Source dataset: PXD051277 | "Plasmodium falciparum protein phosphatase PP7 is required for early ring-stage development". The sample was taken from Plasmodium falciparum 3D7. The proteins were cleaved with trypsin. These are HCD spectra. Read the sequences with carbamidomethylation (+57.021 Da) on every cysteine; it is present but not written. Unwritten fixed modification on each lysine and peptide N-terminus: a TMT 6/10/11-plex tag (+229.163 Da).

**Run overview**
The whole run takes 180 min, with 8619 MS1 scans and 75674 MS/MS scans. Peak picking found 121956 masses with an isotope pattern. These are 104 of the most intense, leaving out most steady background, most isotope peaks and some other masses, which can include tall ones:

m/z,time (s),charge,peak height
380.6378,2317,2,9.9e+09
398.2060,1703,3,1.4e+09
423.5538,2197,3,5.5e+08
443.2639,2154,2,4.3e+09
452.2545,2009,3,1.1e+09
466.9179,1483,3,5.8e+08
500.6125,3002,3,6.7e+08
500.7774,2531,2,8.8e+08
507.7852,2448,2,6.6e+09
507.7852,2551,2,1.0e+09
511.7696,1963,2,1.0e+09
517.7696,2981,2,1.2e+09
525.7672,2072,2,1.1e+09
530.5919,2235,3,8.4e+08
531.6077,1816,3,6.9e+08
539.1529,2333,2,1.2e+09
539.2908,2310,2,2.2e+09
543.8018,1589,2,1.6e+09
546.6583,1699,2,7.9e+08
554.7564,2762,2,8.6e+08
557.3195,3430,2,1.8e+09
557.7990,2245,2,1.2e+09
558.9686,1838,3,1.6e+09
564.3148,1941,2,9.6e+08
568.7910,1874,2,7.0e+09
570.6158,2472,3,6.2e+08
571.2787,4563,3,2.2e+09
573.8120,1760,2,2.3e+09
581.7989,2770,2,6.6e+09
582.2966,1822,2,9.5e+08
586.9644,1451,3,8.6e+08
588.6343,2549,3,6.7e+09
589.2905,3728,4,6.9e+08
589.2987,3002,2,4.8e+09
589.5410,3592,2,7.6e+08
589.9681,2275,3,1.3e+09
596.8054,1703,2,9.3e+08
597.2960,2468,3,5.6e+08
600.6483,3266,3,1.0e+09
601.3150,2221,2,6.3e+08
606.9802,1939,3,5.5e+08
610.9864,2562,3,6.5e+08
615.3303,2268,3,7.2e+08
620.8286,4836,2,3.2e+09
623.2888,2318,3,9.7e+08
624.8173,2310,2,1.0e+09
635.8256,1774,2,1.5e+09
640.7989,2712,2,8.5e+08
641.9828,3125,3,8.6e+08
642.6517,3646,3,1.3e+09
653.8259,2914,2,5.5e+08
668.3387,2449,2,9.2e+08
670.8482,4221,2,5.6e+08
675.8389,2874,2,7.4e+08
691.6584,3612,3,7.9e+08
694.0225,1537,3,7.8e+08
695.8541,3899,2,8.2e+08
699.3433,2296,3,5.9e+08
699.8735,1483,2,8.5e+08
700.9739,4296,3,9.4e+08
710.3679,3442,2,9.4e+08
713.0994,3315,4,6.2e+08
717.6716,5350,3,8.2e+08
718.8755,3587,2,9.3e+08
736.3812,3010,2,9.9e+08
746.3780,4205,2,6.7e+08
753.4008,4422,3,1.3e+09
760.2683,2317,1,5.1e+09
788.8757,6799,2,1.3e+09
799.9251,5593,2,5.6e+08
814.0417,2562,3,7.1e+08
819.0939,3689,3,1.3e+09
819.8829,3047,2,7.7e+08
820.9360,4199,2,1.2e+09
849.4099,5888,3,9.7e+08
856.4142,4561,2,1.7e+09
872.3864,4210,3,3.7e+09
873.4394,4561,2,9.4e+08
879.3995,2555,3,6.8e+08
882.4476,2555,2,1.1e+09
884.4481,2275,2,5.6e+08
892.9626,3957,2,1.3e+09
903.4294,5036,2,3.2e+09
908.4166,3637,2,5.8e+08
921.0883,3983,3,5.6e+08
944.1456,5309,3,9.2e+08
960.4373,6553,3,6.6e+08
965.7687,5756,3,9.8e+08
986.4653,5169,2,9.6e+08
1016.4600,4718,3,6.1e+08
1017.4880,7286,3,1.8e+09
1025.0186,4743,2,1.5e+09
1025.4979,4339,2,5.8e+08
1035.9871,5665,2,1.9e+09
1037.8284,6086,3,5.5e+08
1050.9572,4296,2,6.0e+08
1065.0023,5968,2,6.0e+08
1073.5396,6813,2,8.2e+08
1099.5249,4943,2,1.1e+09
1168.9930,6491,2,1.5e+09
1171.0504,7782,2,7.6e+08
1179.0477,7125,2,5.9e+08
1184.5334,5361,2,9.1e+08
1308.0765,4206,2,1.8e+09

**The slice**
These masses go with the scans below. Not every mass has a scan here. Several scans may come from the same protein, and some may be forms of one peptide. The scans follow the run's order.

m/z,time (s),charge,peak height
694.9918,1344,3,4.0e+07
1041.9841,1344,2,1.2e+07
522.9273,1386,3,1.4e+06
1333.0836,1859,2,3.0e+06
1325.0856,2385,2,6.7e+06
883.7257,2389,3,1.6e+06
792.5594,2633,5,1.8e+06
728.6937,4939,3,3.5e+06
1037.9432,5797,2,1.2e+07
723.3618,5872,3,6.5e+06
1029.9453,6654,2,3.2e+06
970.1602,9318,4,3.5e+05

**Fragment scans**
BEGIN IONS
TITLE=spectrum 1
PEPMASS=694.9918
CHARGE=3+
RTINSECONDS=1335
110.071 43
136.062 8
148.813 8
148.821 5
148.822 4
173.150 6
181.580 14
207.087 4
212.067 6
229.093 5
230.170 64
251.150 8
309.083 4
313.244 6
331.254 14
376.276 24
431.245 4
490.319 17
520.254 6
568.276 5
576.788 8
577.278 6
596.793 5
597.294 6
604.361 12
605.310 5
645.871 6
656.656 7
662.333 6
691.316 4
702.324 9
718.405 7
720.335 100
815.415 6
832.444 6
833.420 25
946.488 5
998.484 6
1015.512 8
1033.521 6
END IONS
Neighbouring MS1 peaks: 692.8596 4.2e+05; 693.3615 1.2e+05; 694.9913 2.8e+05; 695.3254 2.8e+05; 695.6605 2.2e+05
Proposed peptides:
* SNSSDIHS[Phospho]NNNNNK 99%
Matched peaks: 376.28 y1, 490.32 y2, 604.36 y3, 718.41 y4, 832.44 y5, 946.49 y6, 431.25 b2, 605.31 b4, 720.34 b5, 833.42 b6, 1015.51 y7-H3PO4, 576.79 y8-H3PO4^2, 702.32 b5-H2O, 815.42 b6-H2O, 520.25 b8-H3PO4^2, 577.28 b9-H3PO4^2, 691.32 b11-H3PO4^2, 662.33 precursor-H3PO4^3, 229.09 int. NN, 251.15 int. IH, 110.07 Imm-H, 230.17 intact tag

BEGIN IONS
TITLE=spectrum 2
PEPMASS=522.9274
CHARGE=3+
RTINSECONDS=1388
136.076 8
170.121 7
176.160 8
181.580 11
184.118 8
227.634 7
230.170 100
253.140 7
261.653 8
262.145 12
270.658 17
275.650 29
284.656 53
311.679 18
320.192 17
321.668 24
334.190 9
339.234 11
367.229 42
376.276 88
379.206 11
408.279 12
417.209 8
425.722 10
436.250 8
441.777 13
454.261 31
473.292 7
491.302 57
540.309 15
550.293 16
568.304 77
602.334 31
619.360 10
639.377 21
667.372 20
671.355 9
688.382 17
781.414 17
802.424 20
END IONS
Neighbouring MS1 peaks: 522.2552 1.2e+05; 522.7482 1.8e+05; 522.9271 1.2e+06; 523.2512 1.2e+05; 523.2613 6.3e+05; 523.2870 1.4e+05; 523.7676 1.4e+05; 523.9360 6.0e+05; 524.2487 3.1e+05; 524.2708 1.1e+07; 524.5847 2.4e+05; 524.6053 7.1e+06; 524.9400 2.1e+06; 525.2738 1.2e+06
Proposed peptides:
* HSNVNS[Phospho]QDK 99%
Matched peaks: 376.28 y1, 491.30 y2, 619.36 y3, 367.23 b1, 184.12 b1^2, 454.26 b2, 227.63 b2^2, 568.30 b3, 284.66 b3^2, 667.37 b4, 334.19 b4^2, 781.41 b5, 473.29 y2-H2O, 602.33 y3-NH3, 688.38 y4-H3PO4, 802.42 y5-H3PO4, 436.25 b2-H2O, 550.29 b3-H2O, 275.65 b3-H2O^2, 425.72 b6-H3PO4^2, 339.23 a1, 540.31 a3, 639.38 a4, 230.17 intact tag

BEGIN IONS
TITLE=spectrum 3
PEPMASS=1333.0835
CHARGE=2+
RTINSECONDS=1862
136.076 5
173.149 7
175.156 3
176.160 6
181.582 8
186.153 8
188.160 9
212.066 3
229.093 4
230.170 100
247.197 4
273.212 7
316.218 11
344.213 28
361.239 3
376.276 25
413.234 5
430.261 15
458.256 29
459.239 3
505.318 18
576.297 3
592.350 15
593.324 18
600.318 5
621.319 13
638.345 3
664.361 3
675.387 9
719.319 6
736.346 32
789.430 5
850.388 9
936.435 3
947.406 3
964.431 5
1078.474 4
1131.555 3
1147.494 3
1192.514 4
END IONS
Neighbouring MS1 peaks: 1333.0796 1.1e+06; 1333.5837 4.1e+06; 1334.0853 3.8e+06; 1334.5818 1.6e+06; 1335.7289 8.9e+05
Proposed peptides:
* NNYDNNNNYDNNNNM[Oxidation]SEK 99%
Matched peaks: 376.28 y1, 505.32 y2, 592.35 y3, 344.21 b1, 458.26 b2, 621.32 b3, 736.35 b4, 850.39 b5, 964.43 b6, 1078.47 b7, 1192.51 b8, 675.39 y4-CH4SO, 789.43 y5-CH4SO, 1131.56 y8-CH4SO, 719.32 b4-NH3, 947.41 b6-NH3, 316.22 a1, 430.26 a2, 593.32 a3, 936.44 a6, 229.09 int. NN, 136.08 Imm-Y, 230.17 intact tag

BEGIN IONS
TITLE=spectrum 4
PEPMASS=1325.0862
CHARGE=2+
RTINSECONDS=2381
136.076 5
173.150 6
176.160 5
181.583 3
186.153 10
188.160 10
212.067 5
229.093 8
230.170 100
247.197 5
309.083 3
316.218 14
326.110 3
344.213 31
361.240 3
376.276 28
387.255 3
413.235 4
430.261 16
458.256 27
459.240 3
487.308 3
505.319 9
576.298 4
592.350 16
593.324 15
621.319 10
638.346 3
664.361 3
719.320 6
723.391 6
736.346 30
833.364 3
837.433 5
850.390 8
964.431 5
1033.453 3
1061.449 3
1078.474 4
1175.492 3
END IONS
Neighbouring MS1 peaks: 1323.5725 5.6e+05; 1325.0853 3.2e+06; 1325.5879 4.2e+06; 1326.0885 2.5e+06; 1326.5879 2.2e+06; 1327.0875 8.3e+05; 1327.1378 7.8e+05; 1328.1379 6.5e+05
Compared with scan 3, this peptide measures about 15.99 Da lighter. Recurring here: scan 3's b3, b4, b5, b6, b7, y1, y2 and y3.
Proposed peptides:
* NNYDNNNNYDNNNNMSEK 99%
Matched peaks: 376.28 y1, 505.32 y2, 592.35 y3, 723.39 y4, 837.43 y5, 344.21 b1, 458.26 b2, 621.32 b3, 736.35 b4, 850.39 b5, 964.43 b6, 1078.47 b7, 487.31 y2-H2O, 719.32 b4-NH3, 833.36 b5-NH3, 1061.45 b7-NH3, 1175.49 b8-NH3, 316.22 a1, 430.26 a2, 593.32 a3, 229.09 int. NN, 136.08 Imm-Y, 230.17 intact tag

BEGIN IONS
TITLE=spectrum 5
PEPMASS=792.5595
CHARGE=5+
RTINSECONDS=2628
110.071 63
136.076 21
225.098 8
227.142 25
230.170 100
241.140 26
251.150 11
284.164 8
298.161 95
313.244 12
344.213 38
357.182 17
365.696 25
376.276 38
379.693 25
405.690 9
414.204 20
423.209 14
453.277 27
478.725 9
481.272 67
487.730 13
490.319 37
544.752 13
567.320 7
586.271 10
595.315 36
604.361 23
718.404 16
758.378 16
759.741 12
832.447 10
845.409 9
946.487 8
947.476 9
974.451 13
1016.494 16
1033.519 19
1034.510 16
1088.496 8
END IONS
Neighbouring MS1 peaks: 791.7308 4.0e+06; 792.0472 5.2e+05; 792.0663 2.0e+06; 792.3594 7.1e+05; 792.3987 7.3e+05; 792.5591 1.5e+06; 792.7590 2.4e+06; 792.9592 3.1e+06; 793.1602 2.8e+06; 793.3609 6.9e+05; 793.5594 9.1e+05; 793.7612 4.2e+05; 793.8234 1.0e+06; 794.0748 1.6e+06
Proposed peptides:
* NHNYSENT[Phospho]LNDHKS[Phospho]NSSDIHSNNNNNK 25%
* NHNYSENT[Phospho]LNDHKSNSS[Phospho]DIHSNNNNNK 25%
* NHNYSENT[Phospho]LNDHKSNS[Phospho]SDIHSNNNNNK 25%
* NHNYSENTLNDHKS[Phospho]NSS[Phospho]DIHSNNNNNK 5%
Positional isomers that this scan does not fully resolve.
Matched peaks for the leading candidate: 376.28 y1, 490.32 y2, 604.36 y3, 718.40 y4, 832.45 y5, 946.49 y6, 1033.52 y7, 344.21 b1, 481.27 b2, 241.14 b2^2, 595.32 b3, 298.16 b3^2, 758.38 b4, 379.69 b4^2, 845.41 b5, 423.21 b5^2, 974.45 b6, 487.73 b6^2, 1088.50 b7, 544.75 b7^2, 1016.49 y7-NH3, 414.20 b5-H2O^2, 478.73 b6-H2O^2, 586.27 b8-H3PO4^2, 453.28 a2, 567.32 a3, 225.10 int. HS, 251.15 int. IH, 110.07 Imm-H, 136.08 Imm-Y, 230.17 intact tag

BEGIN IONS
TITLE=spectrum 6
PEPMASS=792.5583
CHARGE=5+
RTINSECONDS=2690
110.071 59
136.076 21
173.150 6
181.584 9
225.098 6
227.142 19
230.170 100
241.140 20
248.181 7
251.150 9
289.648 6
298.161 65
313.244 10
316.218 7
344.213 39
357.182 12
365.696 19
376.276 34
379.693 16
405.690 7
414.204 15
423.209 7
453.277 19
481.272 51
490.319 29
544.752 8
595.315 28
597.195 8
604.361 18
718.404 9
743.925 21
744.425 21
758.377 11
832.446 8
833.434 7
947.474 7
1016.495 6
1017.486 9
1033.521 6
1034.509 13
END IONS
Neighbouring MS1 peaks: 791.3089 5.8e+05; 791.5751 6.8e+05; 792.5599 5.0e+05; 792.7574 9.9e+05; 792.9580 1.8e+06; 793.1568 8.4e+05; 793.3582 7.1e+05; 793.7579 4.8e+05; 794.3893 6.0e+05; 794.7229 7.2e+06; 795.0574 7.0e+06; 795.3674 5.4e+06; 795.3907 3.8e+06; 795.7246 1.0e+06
Proposed peptides:
* NHNYSENTLNDHKS[Phospho]NSS[Phospho]DIHSNNNNNK 15%
* NHNYSENTLNDHKSNS[Phospho]S[Phospho]DIHSNNNNNK 15%
* NHNYSENTLNDHKS[Phospho]NS[Phospho]SDIHSNNNNNK 15%
* NHNYSENT[Phospho]LNDHKS[Phospho]NSSDIHSNNNNNK 10%
Positional isomers that this scan does not fully resolve.
Matched peaks for the leading candidate: 376.28 y1, 490.32 y2, 604.36 y3, 718.40 y4, 832.45 y5, 1033.52 y7, 344.21 b1, 481.27 b2, 241.14 b2^2, 595.32 b3, 298.16 b3^2, 758.38 b4, 379.69 b4^2, 423.21 b5^2, 544.75 b7^2, 1016.50 y7-NH3, 289.65 b3-NH3^2, 414.20 b5-H2O^2, 316.22 a1, 453.28 a2, 225.10 int. HS, 251.15 int. IH, 110.07 Imm-H, 136.08 Imm-Y, 230.17 intact tag

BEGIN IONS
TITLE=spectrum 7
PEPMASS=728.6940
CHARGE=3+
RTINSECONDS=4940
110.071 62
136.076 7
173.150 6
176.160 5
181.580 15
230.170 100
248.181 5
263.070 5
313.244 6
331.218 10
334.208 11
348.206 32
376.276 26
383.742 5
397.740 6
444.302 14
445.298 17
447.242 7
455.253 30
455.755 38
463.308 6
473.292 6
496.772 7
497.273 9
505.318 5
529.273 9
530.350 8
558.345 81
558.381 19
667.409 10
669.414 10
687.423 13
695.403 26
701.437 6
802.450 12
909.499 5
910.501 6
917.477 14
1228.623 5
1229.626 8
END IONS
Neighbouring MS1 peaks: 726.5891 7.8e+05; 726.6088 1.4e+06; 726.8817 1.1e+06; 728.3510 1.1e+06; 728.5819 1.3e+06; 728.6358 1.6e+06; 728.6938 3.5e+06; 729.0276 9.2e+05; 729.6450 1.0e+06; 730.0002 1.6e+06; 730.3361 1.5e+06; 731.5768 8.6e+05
Proposed peptides:
* TLNHVDM[Oxidation]LDDELS[Phospho]K 99%
Matched peaks: 376.28 y1, 331.22 b1, 444.30 b2, 558.35 b3, 695.40 b4, 348.21 b4^2, 397.74 b5^2, 909.50 b6, 455.25 b6^2, 445.30 y2-H3PO4, 558.38 y3-H3PO4, 687.42 y4-H3PO4, 802.45 y5-H3PO4, 917.48 y6-H3PO4, 530.35 a3, 667.41 a4, 263.07 int. DM[Oxidation], 110.07 Imm-H, 230.17 intact tag, 910.50 b6 iso1

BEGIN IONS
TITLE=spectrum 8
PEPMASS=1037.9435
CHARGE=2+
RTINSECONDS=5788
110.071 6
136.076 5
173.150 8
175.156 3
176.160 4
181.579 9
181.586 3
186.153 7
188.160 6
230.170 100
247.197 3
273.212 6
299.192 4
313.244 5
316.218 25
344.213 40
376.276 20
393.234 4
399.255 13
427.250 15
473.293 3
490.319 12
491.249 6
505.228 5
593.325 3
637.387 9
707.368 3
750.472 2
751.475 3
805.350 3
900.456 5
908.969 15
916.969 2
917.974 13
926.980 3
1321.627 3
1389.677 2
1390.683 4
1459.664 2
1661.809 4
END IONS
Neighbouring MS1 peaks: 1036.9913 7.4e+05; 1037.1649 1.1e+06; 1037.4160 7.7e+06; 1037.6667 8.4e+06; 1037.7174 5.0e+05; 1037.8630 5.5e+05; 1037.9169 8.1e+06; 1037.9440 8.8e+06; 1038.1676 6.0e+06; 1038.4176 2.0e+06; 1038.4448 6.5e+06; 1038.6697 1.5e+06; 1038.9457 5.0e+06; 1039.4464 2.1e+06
Proposed peptides:
* NM[Oxidation]PS[Phospho]NES[Phospho]CLFNK 99%
Matched peaks: 376.28 y1, 490.32 y2, 637.39 y3, 750.47 y4, 344.21 b1, 491.25 b2, 473.29 y2-NH3, 427.25 b2-CH4SO, 805.35 b5-CH4SO, 316.22 a1, 230.17 intact tag

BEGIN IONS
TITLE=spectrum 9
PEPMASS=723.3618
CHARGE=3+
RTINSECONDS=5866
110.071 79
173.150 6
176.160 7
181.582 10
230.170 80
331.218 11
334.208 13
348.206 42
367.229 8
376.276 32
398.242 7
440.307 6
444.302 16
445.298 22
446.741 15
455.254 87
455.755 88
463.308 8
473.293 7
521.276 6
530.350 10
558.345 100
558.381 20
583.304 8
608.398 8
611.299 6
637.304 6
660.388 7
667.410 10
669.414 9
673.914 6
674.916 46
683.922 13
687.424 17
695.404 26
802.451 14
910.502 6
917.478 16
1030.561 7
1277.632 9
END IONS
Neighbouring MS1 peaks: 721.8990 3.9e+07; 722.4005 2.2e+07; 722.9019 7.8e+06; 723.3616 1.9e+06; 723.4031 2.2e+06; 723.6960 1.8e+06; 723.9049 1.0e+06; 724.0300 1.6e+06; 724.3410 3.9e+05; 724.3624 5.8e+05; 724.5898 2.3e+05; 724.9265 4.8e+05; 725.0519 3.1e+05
Compared with scan 7, the neutral mass is about 16.00 Da lighter. Shared peaks include that scan's b1, b2, b3, b4, b4^2, b6^2 and y1.
Proposed peptides:
* TLNHVDMLDDELS[Phospho]K 99%
Matched peaks: 376.28 y1, 331.22 b1, 444.30 b2, 558.35 b3, 695.40 b4, 348.21 b4^2, 455.25 b6^2, 445.30 y2-H3PO4, 558.38 y3-H3PO4, 687.42 y4-H3PO4, 802.45 y5-H3PO4, 917.48 y6-H3PO4, 1030.56 y7-H3PO4, 446.74 b6-NH3^2, 530.35 a3, 667.41 a4, 110.07 Imm-H, 230.17 intact tag, 455.76 b6^2 iso1

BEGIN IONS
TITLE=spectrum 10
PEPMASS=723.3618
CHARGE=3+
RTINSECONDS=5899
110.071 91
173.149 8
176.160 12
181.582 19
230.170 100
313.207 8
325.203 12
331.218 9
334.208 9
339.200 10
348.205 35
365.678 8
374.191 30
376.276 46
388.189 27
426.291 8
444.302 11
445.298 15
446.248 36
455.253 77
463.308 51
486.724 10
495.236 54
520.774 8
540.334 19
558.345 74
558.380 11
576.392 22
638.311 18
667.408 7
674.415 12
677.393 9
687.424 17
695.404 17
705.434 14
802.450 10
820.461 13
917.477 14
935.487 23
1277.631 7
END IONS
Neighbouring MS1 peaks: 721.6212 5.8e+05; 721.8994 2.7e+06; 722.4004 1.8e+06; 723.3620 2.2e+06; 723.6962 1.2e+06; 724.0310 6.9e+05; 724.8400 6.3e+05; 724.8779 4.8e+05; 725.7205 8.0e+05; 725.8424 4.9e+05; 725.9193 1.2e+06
Proposed peptides:
* T[Phospho]LNHVDMLDDELSK 99%
Matched peaks: 376.28 y1, 463.31 y2, 576.39 y3, 705.43 y4, 820.46 y5, 935.49 y6, 638.31 b3, 388.19 b4^2, 495.24 b6^2, 445.30 y2-H2O, 558.38 y3-H2O, 687.42 y4-H2O, 802.45 y5-H2O, 917.48 y6-H2O, 426.29 b2-H3PO4, 540.33 b3-H3PO4, 677.39 b4-H3PO4, 339.20 b4-H3PO4^2, 446.25 b6-H3PO4^2, 486.72 b6-NH3^2, 110.07 Imm-H, 230.17 intact tag

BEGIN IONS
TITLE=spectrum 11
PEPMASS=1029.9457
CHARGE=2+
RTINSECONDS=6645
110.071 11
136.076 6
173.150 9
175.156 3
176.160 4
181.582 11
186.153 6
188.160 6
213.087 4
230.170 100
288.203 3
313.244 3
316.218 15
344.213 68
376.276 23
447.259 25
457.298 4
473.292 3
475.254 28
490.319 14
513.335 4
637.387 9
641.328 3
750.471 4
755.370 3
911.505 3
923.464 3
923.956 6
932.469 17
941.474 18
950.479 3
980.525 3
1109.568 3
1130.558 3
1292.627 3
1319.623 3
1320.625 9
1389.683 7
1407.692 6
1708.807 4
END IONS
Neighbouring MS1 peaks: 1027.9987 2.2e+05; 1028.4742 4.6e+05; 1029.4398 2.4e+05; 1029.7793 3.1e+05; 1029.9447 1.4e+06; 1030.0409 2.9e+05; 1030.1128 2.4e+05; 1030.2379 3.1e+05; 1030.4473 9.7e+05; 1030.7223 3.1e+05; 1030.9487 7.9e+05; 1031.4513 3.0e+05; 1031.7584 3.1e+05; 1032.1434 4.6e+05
Relative to scan 8, this peptide measures about 16.00 Da lighter. Recurring here: that scan's b1, y1, y2, y3 and y4. Moved by the same mass: that scan's b2 to 475.25.
Proposed peptides:
* NMPS[Phospho]NES[Phospho]CLFNK 99%
Matched peaks: 376.28 y1, 490.32 y2, 637.39 y3, 750.47 y4, 344.21 b1, 475.25 b2, 473.29 y2-NH3, 641.33 b4-H3PO4, 755.37 b5-H3PO4, 316.22 a1, 447.26 a2, 230.17 intact tag

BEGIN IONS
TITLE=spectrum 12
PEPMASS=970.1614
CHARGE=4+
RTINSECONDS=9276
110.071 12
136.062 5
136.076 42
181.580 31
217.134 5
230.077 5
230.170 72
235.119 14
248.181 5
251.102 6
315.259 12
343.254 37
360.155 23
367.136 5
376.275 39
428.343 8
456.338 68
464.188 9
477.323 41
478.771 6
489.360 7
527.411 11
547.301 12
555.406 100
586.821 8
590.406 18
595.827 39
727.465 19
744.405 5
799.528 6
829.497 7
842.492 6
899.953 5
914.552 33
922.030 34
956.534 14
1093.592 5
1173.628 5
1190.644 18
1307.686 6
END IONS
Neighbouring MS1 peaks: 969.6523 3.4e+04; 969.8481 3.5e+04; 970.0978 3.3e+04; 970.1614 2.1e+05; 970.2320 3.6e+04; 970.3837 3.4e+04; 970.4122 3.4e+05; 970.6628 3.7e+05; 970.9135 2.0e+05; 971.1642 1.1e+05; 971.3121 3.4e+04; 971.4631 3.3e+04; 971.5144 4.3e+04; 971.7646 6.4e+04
Proposed peptides:
* LIVPFDY[Phospho]NDES[Phospho]S[Phospho]NTNDS[Phospho]NIPHNDHITK 25%
* LIVPFDY[Phospho]NDES[Phospho]S[Phospho]NT[Phospho]NDSNIPHNDHITK 20%
* LIVPFDY[Phospho]NDES[Phospho]SNT[Phospho]NDS[Phospho]NIPHNDHITK 15%
* LIVPFDYNDES[Phospho]S[Phospho]NT[Phospho]NDS[Phospho]NIPHNDHITK 15%
Positional isomers that this scan does not fully resolve.
Matched peaks for the leading candidate: 376.28 y1, 477.32 y2, 590.41 y3, 727.47 y4, 842.49 y5, 956.53 y6, 478.77 y6^2, 1093.59 y7, 547.30 y7^2, 1190.64 y8, 595.83 y8^2, 343.25 b1, 456.34 b2, 555.41 b3, 799.53 b5, 914.55 b6, 1173.63 y8-NH3, 586.82 y8-H2O^2, 315.26 a1, 428.34 a2, 527.41 a3, 230.08 int. ND, 235.12 int. PH, 360.16 int. PFD, 367.14 int. HND, 464.19 int. PHND, 110.07 Imm-H, 136.08 Imm-Y, 230.17 intact tag

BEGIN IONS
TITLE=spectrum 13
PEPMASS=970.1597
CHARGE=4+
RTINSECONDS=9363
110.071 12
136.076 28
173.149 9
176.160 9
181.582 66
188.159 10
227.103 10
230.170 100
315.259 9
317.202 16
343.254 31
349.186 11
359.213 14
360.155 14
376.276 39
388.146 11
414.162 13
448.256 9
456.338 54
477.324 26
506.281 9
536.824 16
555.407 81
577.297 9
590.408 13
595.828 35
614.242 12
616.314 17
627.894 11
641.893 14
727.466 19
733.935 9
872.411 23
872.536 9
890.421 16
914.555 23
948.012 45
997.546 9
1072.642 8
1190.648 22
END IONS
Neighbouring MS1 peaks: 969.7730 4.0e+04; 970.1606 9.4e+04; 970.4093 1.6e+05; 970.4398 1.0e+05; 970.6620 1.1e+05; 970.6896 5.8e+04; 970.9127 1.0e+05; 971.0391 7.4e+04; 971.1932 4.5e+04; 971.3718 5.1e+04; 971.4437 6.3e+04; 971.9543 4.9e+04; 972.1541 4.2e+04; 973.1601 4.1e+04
Proposed peptides:
* LIVPFDY[Phospho]NDES[Phospho]S[Phospho]NTNDS[Phospho]NIPHNDHITK 25%
* LIVPFDY[Phospho]NDES[Phospho]S[Phospho]NT[Phospho]NDSNIPHNDHITK 15%
* LIVPFDY[Phospho]NDES[Phospho]SNT[Phospho]NDS[Phospho]NIPHNDHITK 15%
* LIVPFDY[Phospho]NDESS[Phospho]NT[Phospho]NDS[Phospho]NIPHNDHITK 15%
Positional isomers that this scan does not fully resolve.
Matched peaks for the leading candidate: 376.28 y1, 477.32 y2, 590.41 y3, 727.47 y4, 1190.65 y8, 595.83 y8^2, 343.25 b1, 456.34 b2, 555.41 b3, 914.56 b6, 315.26 a1, 360.16 int. PFD, 110.07 Imm-H, 136.08 Imm-Y, 230.17 intact tag

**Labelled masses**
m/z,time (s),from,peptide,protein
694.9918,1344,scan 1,SNSSDIHS[Phospho]NNNNNK,Oxidation resistance protein 1 (Q8I2V5)
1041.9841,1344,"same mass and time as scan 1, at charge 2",SNSSDIHS[Phospho]NNNNNK,Oxidation resistance protein 1 (Q8I2V5)
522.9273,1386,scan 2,HSNVNS[Phospho]QDK,Oxidation resistance protein 1 (Q8I2V5)
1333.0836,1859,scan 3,NNYDNNNNYDNNNNM[Oxidation]SEK,Oxidation resistance protein 1 (Q8I2V5)
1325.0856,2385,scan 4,NNYDNNNNYDNNNNMSEK,Oxidation resistance protein 1 (Q8I2V5)
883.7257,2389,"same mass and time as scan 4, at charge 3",NNYDNNNNYDNNNNMSEK,Oxidation resistance protein 1 (Q8I2V5)
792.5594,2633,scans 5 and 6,NHNYSENT[Phospho]LNDHKS[Phospho]NSSDIHSNNNNNK (site uncertain),Oxidation resistance protein 1 (Q8I2V5)
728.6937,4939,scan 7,TLNHVDM[Oxidation]LDDELS[Phospho]K,Oxidation resistance protein 1 (Q8I2V5)
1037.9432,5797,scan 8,NM[Oxidation]PS[Phospho]NES[Phospho]CLFNK,Oxidation resistance protein 1 (Q8I2V5)
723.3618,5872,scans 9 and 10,TLNHVDMLDDELS[Phospho]K,Oxidation resistance protein 1 (Q8I2V5)
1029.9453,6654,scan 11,NMPS[Phospho]NES[Phospho]CLFNK,Oxidation resistance protein 1 (Q8I2V5)
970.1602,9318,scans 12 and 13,LIVPFDY[Phospho]NDES[Phospho]S[Phospho]NTNDS[Phospho]NIPHNDHITK (only a guess),"Oxidation resistance protein 1 (Q8I2V5), if the peptide is right"

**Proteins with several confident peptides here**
- Scans 1, 2, 3, 4, 5, 7, 8, 9, 10 and 11: 6 peptides of Oxidation resistance protein 1 (PF3D7_0919800, Q8I2V5). These scans cover residues 866-874, 908-921 and 923-979 of its 1078 residues. Scans 6, 12 and 13 may belong here too.